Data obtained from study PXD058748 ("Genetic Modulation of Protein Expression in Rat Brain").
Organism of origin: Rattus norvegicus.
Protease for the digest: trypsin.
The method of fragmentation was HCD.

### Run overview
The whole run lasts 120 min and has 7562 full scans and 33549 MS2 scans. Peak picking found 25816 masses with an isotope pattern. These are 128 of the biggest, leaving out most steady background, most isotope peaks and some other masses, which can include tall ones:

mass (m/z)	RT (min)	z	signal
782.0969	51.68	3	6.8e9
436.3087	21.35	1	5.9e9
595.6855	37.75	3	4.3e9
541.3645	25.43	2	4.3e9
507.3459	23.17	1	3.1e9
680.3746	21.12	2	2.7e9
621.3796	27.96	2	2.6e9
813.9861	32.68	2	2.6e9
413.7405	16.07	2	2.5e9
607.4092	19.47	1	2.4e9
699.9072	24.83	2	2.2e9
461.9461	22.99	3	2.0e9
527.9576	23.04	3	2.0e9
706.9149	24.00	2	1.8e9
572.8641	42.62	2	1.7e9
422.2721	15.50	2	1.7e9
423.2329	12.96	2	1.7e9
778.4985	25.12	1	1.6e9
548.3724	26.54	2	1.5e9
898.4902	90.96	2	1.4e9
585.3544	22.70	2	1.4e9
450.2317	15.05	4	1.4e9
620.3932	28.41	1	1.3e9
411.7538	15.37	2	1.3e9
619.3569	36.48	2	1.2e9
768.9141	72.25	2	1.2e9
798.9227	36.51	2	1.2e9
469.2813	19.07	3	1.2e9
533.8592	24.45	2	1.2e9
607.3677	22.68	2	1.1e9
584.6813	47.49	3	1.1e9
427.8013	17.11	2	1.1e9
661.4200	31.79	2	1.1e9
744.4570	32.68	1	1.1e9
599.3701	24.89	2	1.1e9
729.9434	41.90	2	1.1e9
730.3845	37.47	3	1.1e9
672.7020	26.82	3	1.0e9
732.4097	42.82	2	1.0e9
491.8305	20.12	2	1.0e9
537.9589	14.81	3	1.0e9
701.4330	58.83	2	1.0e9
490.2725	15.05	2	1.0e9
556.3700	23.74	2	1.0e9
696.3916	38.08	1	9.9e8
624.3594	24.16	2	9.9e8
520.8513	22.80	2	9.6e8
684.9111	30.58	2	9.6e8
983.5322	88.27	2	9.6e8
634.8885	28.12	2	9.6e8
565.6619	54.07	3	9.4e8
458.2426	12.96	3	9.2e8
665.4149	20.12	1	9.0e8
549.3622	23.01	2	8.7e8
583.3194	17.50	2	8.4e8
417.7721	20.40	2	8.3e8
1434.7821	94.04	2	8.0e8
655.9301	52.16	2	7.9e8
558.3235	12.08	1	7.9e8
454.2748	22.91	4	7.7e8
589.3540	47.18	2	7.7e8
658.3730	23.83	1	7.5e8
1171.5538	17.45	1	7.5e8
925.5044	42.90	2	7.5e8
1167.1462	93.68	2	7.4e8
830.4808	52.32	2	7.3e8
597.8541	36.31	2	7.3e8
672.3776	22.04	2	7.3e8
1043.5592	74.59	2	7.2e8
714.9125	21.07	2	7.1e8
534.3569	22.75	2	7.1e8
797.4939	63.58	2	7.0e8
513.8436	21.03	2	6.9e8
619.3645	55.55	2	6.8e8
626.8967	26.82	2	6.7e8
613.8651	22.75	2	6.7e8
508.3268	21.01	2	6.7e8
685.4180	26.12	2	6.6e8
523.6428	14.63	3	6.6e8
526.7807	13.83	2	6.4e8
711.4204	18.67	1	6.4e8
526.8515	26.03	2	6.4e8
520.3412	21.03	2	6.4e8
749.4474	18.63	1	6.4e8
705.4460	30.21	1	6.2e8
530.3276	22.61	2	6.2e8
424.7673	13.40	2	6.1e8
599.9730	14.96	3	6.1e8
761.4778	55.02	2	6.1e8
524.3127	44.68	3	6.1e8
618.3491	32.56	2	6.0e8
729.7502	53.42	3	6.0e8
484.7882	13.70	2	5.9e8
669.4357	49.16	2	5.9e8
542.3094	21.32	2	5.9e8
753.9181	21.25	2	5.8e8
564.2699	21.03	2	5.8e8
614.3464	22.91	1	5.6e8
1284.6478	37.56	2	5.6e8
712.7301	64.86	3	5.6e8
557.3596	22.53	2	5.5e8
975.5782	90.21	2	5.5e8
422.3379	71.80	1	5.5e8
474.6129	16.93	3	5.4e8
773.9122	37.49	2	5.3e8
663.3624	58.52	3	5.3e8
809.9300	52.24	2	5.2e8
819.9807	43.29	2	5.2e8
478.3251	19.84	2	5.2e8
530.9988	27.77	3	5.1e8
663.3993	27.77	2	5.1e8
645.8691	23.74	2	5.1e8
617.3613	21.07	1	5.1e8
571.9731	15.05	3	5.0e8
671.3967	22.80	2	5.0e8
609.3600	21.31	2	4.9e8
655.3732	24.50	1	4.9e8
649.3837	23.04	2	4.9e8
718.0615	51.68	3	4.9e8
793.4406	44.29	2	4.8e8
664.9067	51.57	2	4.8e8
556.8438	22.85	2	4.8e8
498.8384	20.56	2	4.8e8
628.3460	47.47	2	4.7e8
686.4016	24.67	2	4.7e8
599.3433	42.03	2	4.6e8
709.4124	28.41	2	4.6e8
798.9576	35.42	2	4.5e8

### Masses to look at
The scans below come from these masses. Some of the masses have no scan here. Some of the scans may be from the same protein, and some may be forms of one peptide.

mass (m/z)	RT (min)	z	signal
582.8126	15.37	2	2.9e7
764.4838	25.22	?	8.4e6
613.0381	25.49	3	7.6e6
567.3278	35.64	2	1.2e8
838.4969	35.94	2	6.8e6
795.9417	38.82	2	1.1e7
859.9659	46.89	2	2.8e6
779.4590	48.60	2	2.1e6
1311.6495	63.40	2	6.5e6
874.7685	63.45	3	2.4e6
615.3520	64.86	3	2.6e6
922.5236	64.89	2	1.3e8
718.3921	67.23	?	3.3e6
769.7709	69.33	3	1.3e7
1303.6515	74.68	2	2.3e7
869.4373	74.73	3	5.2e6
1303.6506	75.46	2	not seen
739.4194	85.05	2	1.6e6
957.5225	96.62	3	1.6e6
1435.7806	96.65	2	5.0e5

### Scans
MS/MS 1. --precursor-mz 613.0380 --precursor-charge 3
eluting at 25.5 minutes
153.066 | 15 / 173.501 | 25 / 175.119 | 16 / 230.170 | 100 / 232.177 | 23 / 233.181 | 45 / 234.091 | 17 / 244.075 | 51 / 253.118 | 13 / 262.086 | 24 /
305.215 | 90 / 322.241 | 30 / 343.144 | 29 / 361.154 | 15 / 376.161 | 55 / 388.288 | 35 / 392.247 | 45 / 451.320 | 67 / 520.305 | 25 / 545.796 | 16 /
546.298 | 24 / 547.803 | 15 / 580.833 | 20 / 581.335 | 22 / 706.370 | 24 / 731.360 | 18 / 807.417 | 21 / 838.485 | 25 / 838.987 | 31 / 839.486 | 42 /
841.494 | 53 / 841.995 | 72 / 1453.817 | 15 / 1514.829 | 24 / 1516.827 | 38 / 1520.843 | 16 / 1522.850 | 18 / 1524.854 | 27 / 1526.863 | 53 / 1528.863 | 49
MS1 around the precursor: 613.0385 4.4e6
Peak assignments:
- y1, 451.320
- b1, 392.247
- b2, 520.305
- b4, 706.370
- b5, 807.417
- intact tag, 305.215
Likeliest peptide: (+304.21)-SQGETFK(+304.21)K(+304.21)
Certainty: 90%

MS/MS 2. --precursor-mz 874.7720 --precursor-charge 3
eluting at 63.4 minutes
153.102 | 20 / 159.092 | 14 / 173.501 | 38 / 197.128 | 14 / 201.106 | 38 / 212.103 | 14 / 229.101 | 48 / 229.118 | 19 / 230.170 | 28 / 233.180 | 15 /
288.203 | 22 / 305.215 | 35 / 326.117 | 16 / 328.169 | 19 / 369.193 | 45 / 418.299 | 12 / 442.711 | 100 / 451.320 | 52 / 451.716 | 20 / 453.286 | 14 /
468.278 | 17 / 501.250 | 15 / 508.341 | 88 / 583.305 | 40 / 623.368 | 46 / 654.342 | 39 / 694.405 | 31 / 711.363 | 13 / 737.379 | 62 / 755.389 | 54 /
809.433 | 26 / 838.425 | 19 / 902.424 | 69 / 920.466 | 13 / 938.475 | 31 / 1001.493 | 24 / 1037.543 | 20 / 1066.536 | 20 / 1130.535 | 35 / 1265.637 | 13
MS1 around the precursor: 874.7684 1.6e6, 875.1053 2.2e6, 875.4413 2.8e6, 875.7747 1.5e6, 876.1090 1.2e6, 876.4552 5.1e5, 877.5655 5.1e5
Peak assignments:
- y1, 451.320
- y2, 508.341
- y3, 623.368
- y4, 694.405
- y5, 809.433
- y6, 938.475
- y7, 1037.543
- y9, 1265.637
- b1, 468.278
- b2, 583.305
- b3, 654.342
- b4, 755.389
- b5, 902.424
- b6, 1001.493
- b7, 1130.535
- y6-H2O, 920.466
- b4-H2O, 737.379
- b5-CH4SO, 838.425
- b7-CH4SO, 1066.536
- internal PM-CO, 201.106
- internal NP, 212.103
- internal PM, 229.101
- internal VE, 229.118
- internal PMV, 328.169
- intact tag, 305.215
Likeliest peptide: (+304.21)-YDATM(+15.99)VEINPMVEDADGK(+304.21)
Certainty: 99%

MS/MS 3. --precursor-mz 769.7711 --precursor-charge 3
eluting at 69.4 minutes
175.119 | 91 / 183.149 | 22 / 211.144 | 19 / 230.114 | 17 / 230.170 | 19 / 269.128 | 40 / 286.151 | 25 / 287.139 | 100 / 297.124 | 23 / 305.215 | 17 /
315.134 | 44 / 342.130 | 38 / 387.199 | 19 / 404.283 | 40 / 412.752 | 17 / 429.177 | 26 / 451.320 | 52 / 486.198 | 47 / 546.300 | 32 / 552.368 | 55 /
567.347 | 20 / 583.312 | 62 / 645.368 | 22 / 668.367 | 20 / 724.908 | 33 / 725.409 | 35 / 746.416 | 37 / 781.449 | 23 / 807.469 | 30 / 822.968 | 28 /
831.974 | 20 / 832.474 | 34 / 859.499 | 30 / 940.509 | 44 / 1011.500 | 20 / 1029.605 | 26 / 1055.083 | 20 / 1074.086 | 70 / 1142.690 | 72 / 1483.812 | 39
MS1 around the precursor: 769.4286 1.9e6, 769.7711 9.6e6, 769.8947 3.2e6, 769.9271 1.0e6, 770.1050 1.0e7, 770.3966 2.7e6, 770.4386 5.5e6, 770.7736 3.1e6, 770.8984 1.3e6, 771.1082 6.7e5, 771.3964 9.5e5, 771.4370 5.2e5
Peak assignments:
- y1, 175.119
- y5, 546.300
- y6, 645.368
- y7, 746.416
- y8, 859.499
- y10, 1029.605
- y11, 1142.690
- y14, 1483.812
- b1, 404.283
- b2, 567.347
- b4²⁺, 412.752
- b7²⁺, 583.312
- b9²⁺, 668.367
- b10²⁺, 724.908
- b11²⁺, 781.449
- b12²⁺, 831.974
- y2-NH3, 286.151
- y3-NH3, 387.199
- b4-NH3, 807.469
- b12-H2O²⁺, 822.968
- internal TQ, 230.114
- internal PED, 342.130
- intact tag, 305.215
- b10²⁺ isotope, 725.409
- b12²⁺ isotope, 832.474
Likeliest peptide: (+304.21)-VYTRPEDLGLLTVAATQR
Certainty: 99%

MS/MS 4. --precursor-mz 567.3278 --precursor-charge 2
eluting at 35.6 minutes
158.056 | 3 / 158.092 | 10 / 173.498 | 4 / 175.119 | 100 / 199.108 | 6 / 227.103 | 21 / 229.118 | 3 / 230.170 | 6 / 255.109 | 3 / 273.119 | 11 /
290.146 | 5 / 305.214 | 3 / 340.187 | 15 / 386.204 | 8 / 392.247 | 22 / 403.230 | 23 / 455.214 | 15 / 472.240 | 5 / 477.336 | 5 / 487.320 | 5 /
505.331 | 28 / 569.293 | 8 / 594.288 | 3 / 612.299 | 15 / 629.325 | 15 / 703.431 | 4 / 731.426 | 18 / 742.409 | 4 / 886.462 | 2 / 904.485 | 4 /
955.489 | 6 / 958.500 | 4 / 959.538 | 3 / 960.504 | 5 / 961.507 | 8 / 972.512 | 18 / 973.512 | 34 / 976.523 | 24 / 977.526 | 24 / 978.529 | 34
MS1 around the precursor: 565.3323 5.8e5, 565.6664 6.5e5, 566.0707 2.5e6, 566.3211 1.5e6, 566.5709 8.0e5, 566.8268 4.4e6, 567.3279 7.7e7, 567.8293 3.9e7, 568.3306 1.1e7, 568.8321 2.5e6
Peak assignments:
- y1, 175.119
- y2, 290.146
- y3, 403.230
- y5, 629.325
- y6, 742.409
- b1, 392.247
- b2, 505.331
- b4, 731.426
- b6, 959.538
- y1-NH3, 158.092
- y2-NH3, 273.119
- y3-NH3, 386.204
- y5-NH3, 612.299
- b2-H2O, 487.320
- a2, 477.336
- a4, 703.431
- internal PE-CO, 199.108
- internal PE, 227.103
- internal LD, 229.118
- internal LPE, 340.187
- internal PELD, 455.214
- intact tag, 305.214
Likeliest peptide: (+304.21)-SLPELDR
Certainty: 99%

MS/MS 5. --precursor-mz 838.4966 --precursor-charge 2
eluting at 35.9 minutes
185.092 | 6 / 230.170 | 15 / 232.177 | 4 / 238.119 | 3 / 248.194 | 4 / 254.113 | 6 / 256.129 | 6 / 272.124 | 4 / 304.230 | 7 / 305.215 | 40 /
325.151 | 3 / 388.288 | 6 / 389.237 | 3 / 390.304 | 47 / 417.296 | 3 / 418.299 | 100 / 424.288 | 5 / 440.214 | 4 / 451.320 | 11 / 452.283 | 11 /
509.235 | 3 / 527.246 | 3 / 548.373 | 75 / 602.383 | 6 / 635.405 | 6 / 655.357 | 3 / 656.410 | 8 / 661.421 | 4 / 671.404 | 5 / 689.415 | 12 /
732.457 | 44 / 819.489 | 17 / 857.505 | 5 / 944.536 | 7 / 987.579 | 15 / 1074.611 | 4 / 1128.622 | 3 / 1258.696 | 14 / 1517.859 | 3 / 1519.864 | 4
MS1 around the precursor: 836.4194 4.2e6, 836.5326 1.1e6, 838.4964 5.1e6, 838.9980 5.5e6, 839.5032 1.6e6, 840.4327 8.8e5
Peak assignments:
- y1, 451.320
- y2, 548.373
- y3, 635.405
- y4, 732.457
- y5, 819.489
- y7, 987.579
- y8, 1074.611
- y10, 1258.696
- b1, 418.299
- b3, 602.383
- b4, 689.415
- b6, 857.505
- b7, 944.536
- b9, 1128.622
- b4-H2O, 671.404
- a1, 390.304
- a4, 661.421
- internal PS, 185.092
- internal SPA-H2O, 238.119
- internal PSS-H2O, 254.113
- internal SPA, 256.129
- internal PSS, 272.124
- internal PSSPA, 440.214
- internal PSSPAS, 527.246
- intact tag, 305.215
Likeliest peptide: (+304.21)-LPSSPASPSPK(+304.21)
Certainty: 99%

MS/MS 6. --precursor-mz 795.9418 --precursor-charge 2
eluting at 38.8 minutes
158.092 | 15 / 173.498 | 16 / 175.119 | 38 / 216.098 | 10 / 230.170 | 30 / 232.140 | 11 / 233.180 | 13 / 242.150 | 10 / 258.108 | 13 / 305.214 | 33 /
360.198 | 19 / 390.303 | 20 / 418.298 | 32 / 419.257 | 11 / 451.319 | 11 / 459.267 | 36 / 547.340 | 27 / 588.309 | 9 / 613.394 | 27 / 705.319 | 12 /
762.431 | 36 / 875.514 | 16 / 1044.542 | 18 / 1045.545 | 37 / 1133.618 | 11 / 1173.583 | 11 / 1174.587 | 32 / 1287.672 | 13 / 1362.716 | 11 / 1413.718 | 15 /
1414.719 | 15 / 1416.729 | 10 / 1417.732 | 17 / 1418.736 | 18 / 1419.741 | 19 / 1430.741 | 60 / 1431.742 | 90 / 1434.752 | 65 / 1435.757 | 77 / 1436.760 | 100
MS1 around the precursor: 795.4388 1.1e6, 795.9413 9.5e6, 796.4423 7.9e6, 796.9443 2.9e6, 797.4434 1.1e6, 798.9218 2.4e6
Peak assignments:
- y1, 175.119
- y2, 232.140
- y3, 360.198
- y4, 459.267
- y5, 588.309
- y9, 1044.542
- y10, 1173.583
- b1, 418.298
- b2, 547.340
- b4, 762.431
- b5, 875.514
- y1-NH3, 158.092
- a1, 390.303
- intact tag, 305.214
Likeliest peptide: (+304.21)-LESQLQEVQGR
Certainty: 99%

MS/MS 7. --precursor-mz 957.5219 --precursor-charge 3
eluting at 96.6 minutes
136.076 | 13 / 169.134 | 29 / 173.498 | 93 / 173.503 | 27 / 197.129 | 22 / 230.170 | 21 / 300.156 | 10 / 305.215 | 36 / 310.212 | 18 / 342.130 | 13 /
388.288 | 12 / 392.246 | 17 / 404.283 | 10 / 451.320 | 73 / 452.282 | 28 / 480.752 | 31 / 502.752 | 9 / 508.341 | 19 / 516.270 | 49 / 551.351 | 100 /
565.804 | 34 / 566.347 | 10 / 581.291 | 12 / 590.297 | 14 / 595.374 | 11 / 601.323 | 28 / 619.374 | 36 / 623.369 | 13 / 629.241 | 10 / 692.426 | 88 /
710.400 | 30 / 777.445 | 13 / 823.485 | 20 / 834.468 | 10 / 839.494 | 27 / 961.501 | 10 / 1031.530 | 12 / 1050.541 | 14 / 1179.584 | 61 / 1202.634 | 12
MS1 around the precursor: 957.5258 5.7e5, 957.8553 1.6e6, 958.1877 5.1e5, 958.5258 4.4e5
Peak assignments:
- y1, 451.320
- y2, 508.341
- y3, 595.374
- y4, 692.426
- y5, 839.494
- b1, 452.282
- b2, 551.351
- b4, 777.445
- b5, 834.468
- b7, 1050.541
- b8, 1179.584
- internal VP-CO, 169.134
- internal VP, 197.129
- internal LGE, 300.156
- internal PVL, 310.212
- internal PEGSEE, 629.241
- intact tag, 305.215
Likeliest peptide: (+304.21)-FVPEGSEEPVLLGELMFPSGK(+304.21)
Certainty: 99%

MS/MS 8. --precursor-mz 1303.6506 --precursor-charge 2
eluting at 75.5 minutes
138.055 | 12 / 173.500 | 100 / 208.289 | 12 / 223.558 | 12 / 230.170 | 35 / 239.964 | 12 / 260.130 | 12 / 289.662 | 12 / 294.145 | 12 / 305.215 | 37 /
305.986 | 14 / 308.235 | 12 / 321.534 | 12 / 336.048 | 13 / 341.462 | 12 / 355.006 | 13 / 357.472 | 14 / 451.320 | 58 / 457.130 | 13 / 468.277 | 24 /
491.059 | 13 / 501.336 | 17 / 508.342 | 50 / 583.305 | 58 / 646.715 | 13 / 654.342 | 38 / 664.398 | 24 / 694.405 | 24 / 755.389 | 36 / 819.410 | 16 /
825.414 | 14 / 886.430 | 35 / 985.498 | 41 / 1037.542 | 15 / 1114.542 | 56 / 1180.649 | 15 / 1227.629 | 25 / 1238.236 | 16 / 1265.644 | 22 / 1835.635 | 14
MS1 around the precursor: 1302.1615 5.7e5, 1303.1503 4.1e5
Compared with scan 2, the neutral mass is about 16.01 Da lighter. Recurring here: scan 2's b2, b3, b4, y1, y2, y4, y7 and y9. Moved by the same mass: that scan's b5 to 886.430, b6 to 985.498, b7 to 1114.542.
Peak assignments:
- y1, 451.320
- y2, 508.342
- y4, 694.405
- y7, 1037.542
- y9, 1265.644
- b1, 468.277
- b2, 583.305
- b3, 654.342
- b4, 755.389
- b5, 886.430
- b6, 985.498
- b7, 1114.542
- b8, 1227.629
- intact tag, 305.215
Likeliest peptide: (+304.21)-YDATMVEINPMVEDADGK(+304.21)
Certainty: 99%

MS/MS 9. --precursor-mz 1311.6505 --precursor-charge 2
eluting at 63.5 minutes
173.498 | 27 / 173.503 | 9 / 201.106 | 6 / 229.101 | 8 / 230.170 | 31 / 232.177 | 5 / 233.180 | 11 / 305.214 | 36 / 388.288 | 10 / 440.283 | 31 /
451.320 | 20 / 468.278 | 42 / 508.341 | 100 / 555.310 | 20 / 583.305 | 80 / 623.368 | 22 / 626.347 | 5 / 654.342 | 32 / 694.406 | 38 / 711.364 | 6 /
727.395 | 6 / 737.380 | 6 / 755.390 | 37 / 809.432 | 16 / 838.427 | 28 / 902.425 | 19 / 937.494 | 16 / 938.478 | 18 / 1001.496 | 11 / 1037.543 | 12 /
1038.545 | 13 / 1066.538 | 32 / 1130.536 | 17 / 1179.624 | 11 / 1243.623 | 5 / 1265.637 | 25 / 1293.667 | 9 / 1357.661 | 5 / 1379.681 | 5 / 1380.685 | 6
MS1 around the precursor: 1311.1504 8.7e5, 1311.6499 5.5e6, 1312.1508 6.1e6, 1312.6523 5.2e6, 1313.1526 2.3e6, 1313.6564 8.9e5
The same neutral mass as scan 2, in a different charge state and at about the same time. Shared peaks include scan 2's y1, y2, y3, y4, y5, y6, y7 and y9.
Peak assignments:
- y1, 451.320
- y2, 508.341
- y3, 623.368
- y4, 694.406
- y5, 809.432
- y6, 938.478
- y7, 1037.543
- y9, 1265.637
- y10, 1379.681
- b1, 468.278
- b2, 583.305
- b3, 654.342
- b4, 755.390
- b5, 902.425
- b6, 1001.496
- b7, 1130.536
- b8, 1243.623
- b9, 1357.661
- b4-H2O, 737.380
- b5-CH4SO, 838.427
- b6-CH4SO, 937.494
- b7-CH4SO, 1066.538
- b8-CH4SO, 1179.624
- b9-CH4SO, 1293.667
- a1, 440.283
- a2, 555.310
- a3, 626.347
- a4, 727.395
- internal PM-CO, 201.106
- internal PM, 229.101
- intact tag, 305.214
- y7 isotope, 1038.545
- y10 isotope, 1380.685
Likeliest peptide: (+304.21)-YDATM(+15.99)VEINPMVEDADGK(+304.21)
Certainty: 99%

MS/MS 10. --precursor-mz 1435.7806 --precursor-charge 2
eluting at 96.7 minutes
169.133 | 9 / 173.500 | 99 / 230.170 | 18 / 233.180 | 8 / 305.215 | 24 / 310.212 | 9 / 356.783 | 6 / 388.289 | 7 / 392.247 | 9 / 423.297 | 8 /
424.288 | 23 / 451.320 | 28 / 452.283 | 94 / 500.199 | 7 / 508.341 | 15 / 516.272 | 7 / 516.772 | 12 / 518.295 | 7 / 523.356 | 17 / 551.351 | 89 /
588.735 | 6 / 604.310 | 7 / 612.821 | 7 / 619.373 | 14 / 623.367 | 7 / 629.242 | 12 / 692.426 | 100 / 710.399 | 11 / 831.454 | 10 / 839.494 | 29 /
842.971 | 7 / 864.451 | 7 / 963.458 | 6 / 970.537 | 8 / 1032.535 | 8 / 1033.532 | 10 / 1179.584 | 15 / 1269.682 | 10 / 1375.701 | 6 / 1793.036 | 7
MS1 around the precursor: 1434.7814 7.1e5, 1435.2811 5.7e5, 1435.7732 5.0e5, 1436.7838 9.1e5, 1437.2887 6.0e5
Same neutral mass as scan 7, in a different charge state and at about the same time. The peaks in common include that scan's b1, b2, b8, y1, y2, y4 and y5.
Peak assignments:
- y1, 451.320
- y2, 508.341
- y4, 692.426
- y5, 839.494
- y6, 970.537
- y9, 1269.682
- b1, 452.283
- b2, 551.351
- b8, 1179.584
- b10, 1375.701
- b7-H2O, 1032.535
- a1, 424.288
- a2, 523.356
- internal PVL, 310.212
- internal PVLL, 423.297
- internal PEGSE, 500.199
- internal PEGSEE, 629.242
- intact tag, 305.215
Likeliest peptide: (+304.21)-FVPEGSEEPVLLGELMFPSGK(+304.21)
Certainty: 99%
Likely interfering peptide: (+304.21)-SINPDEAVAYGAAVQAAILSGDK(+304.21) (2+, m/z 1434.78): b3 619.373, y3 623.367, y4 710.399, b5 831.454

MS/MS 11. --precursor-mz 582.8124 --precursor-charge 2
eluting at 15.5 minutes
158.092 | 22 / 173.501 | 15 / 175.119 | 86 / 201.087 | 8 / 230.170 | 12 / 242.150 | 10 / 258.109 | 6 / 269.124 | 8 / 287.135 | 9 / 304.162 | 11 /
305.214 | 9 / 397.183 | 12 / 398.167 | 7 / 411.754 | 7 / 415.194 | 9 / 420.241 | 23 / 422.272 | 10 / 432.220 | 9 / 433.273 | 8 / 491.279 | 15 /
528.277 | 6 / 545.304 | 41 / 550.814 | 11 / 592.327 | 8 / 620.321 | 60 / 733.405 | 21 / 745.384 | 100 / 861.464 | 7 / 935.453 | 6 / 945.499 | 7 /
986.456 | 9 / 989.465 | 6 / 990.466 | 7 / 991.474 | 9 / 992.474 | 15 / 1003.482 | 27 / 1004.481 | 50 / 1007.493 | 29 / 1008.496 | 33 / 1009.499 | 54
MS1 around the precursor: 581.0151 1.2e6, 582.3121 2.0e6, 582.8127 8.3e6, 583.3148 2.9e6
Peak assignments:
- y1, 175.119
- y2, 304.162
- y3, 432.220
- y4, 545.304
- y6, 745.384
- b1, 420.241
- b2, 491.279
- b3, 620.321
- b4, 733.405
- b5, 861.464
- y1-NH3, 158.092
- y2-NH3, 287.135
- y3-NH3, 415.194
- y4-NH3, 528.277
- a3, 592.327
- internal AE, 201.087
- internal LQ, 242.150
- internal QE, 258.109
- intact tag, 305.214
Likeliest peptide: (+304.21)-DAELQER
Certainty: 99%

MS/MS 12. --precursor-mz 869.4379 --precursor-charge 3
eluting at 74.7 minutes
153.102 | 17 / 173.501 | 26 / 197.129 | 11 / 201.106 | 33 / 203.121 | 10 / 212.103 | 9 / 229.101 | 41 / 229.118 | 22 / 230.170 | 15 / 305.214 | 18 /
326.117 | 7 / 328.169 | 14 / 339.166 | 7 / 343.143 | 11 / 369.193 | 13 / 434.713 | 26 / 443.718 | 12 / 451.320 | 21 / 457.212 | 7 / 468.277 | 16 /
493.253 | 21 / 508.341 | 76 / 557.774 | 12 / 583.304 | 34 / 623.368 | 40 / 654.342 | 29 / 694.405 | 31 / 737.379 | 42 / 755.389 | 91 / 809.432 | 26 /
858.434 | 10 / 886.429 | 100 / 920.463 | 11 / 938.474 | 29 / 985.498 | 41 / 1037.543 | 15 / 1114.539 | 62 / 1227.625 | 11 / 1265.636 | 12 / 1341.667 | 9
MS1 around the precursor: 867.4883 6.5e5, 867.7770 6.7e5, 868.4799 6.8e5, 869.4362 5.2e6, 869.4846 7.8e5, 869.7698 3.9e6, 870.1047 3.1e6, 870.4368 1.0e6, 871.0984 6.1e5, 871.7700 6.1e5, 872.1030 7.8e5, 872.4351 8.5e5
Same neutral mass as scan 8, in a different charge state. Shared peaks include scan 8's b6, b7, b8, y1, y2, y4, y7 and y9.
Peak assignments:
- y1, 451.320
- y2, 508.341
- y3, 623.368
- y4, 694.405
- y5, 809.432
- y6, 938.474
- y7, 1037.543
- y9, 1265.636
- b1, 468.277
- b2, 583.304
- b3, 654.342
- b4, 755.389
- b5, 886.429
- b6, 985.498
- b7, 1114.539
- b8, 1227.625
- b9, 1341.667
- y6-H2O, 920.463
- b4-H2O, 737.379
- a5, 858.434
- internal PM-CO, 201.106
- internal NP, 212.103
- internal PM, 229.101
- internal VE, 229.118
- internal PMV, 328.169
- internal NPM, 343.143
- internal PMVE, 457.212
- intact tag, 305.214
Likeliest peptide: (+304.21)-YDATMVEINPMVEDADGK(+304.21)
Certainty: 99%

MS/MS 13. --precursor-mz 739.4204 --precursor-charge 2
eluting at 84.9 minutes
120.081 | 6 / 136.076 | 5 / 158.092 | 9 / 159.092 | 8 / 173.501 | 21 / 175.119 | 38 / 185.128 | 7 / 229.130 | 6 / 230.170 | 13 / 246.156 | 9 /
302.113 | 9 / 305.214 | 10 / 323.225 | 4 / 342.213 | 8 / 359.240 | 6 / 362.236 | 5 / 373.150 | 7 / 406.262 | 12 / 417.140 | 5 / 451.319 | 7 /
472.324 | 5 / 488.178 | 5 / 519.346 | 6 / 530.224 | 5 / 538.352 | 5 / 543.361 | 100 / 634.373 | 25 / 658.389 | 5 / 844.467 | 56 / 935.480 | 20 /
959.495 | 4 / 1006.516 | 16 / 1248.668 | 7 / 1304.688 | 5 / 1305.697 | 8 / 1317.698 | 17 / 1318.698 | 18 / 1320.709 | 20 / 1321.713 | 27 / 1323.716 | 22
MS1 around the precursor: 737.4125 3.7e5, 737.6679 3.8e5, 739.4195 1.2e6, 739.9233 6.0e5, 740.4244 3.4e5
Peak assignments:
- y1, 175.119
- y2, 246.156
- y3, 359.240
- y4, 472.324
- y5, 543.361
- y6, 658.389
- y7, 844.467
- y8, 959.495
- b1, 406.262
- b2, 519.346
- b3, 634.373
- b5, 935.480
- b6, 1006.516
- y1-NH3, 158.092
- y2-NH3, 229.130
- y3-NH3, 342.213
- internal AL, 185.128
- internal DW, 302.113
- internal WDA, 373.150
- internal DWD, 417.140
- internal DWDA, 488.178
- internal LDWD, 530.224
- imm W, 159.092
- intact tag, 305.214
Likeliest peptide: (+304.21)-TLDWDALLAR
Certainty: 99%

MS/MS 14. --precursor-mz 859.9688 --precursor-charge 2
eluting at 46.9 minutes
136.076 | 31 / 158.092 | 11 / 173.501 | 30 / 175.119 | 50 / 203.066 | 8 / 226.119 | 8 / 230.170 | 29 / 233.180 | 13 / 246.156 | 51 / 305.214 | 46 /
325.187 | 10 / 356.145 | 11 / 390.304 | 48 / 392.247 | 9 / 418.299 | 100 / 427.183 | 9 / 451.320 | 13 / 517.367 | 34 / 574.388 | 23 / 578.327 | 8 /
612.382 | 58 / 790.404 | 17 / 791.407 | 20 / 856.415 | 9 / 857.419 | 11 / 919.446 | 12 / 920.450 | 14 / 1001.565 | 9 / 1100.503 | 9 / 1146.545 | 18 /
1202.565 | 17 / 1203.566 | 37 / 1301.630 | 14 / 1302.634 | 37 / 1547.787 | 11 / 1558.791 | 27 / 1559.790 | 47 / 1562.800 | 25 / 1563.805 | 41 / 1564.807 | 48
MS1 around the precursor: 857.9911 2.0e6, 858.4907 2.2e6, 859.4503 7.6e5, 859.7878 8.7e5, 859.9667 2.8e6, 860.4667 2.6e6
Peak assignments:
- y1, 175.119
- y2, 246.156
- y8, 790.404
- y9, 919.446
- y12, 1202.565
- y13, 1301.630
- b1, 418.299
- b2, 517.367
- b3, 574.388
- y1-NH3, 158.092
- a1, 390.304
- internal PEE, 356.145
- internal PEEA, 427.183
- intact tag, 305.214
- y9 isotope, 920.450
Likeliest peptide: (+304.21)-LVGPEEALSSGEAR
Certainty: 99%

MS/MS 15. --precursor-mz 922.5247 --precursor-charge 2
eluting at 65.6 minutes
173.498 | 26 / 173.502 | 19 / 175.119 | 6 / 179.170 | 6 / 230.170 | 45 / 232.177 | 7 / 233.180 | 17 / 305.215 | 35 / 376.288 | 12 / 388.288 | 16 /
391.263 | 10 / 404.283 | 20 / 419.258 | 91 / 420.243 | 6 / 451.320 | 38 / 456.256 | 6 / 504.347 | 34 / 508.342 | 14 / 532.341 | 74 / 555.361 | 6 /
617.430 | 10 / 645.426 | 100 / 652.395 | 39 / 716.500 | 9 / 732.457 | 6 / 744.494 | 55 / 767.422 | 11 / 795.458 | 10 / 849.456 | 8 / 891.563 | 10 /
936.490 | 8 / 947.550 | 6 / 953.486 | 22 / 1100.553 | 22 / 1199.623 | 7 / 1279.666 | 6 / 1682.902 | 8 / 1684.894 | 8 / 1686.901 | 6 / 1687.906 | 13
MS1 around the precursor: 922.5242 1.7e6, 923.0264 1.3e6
Peak assignments:
- y1, 451.320
- y2, 508.342
- y4, 652.395
- y5, 767.422
- y7, 953.486
- y8, 1100.553
- y9, 1199.623
- b1, 419.258
- b2, 532.341
- b3, 645.426
- b4, 744.494
- b5, 891.563
- a1, 391.263
- a2, 504.347
- a3, 617.430
- a4, 716.500
- intact tag, 305.215
Likeliest peptide: (+304.21)-NILVFGEDGSGK(+304.21)
Certainty: 99%

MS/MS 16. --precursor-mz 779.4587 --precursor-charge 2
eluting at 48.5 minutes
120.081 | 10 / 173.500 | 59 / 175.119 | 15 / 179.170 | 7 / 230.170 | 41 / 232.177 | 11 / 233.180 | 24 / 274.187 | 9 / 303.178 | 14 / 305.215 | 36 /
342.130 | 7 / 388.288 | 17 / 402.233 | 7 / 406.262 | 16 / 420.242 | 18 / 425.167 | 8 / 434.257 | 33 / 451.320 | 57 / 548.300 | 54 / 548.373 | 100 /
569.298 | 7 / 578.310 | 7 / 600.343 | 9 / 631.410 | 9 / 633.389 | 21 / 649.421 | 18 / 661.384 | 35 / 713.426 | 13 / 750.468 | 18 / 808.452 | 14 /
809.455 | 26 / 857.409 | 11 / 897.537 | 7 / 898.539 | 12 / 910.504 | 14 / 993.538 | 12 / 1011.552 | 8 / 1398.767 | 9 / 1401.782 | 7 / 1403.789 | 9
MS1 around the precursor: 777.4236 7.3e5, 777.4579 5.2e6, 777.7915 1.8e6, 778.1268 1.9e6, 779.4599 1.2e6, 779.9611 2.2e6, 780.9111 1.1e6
Peak assignments:
- y1, 451.320
- y2, 548.373
- y3, 649.421
- y4, 750.468
- y5, 897.537
- b1, 434.257
- b2, 548.300
- b3, 661.384
- b4, 808.452
- y3-H2O, 631.410
- a1, 406.262
- a3, 633.389
- imm F, 120.081
- intact tag, 305.215
Likeliest peptide: (+304.21)-ENIFTTPK(+304.21)
Certainty: 99%

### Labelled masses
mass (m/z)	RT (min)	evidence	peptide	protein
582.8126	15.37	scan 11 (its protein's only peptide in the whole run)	(+304.21)-DAELQER	Prkg2 (rests on one peptide)
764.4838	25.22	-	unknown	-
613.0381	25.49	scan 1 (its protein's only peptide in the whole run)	(+304.21)-SQGETFK(+304.21)K(+304.21)	Evi2a (rests on one peptide)
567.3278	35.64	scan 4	(+304.21)-SLPELDR	Epb41l1 (or a close relative)
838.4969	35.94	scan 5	(+304.21)-LPSSPASPSPK(+304.21)	Epb41l1 (or a close relative)
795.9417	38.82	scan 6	(+304.21)-LESQLQEVQGR	Myh14
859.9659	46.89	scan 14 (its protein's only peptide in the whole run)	(+304.21)-LVGPEEALSSGEAR	Plod3 (rests on one peptide)
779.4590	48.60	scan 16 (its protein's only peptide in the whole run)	(+304.21)-ENIFTTPK(+304.21)	St8sia3 (rests on one peptide)
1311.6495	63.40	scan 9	(+304.21)-YDATM(+15.99)VEINPMVEDADGK(+304.21)	Sucla2
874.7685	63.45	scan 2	(+304.21)-YDATM(+15.99)VEINPMVEDADGK(+304.21)	Sucla2
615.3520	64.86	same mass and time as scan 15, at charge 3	(+304.21)-NILVFGEDGSGK(+304.21)	Dync1li2
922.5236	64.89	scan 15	(+304.21)-NILVFGEDGSGK(+304.21)	Dync1li2
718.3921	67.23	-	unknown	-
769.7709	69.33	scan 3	(+304.21)-VYTRPEDLGLLTVAATQR	Epb41l1 (or a close relative)
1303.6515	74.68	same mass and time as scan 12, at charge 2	(+304.21)-YDATMVEINPMVEDADGK(+304.21)	Sucla2
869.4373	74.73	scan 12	(+304.21)-YDATMVEINPMVEDADGK(+304.21)	Sucla2
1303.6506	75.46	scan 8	(+304.21)-YDATMVEINPMVEDADGK(+304.21)	Sucla2
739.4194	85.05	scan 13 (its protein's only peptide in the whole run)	(+304.21)-TLDWDALLAR	Pkn1 (rests on one peptide)
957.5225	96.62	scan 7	(+304.21)-FVPEGSEEPVLLGELMFPSGK(+304.21)	Epb41l1 (or a close relative)
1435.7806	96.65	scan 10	(+304.21)-FVPEGSEEPVLLGELMFPSGK(+304.21)	Epb41l1 (or a close relative)

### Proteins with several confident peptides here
- Scans 3, 4, 5, 7 and 10: 4 peptides of Isoform L of Band 4.1-like protein 1 (Epb41l1, Q9WTP0-2). These scans cover residues 538-548, 600-617, 1059-1079 and 1311-1317 of its 1551 residues. Each could also come from a close relative.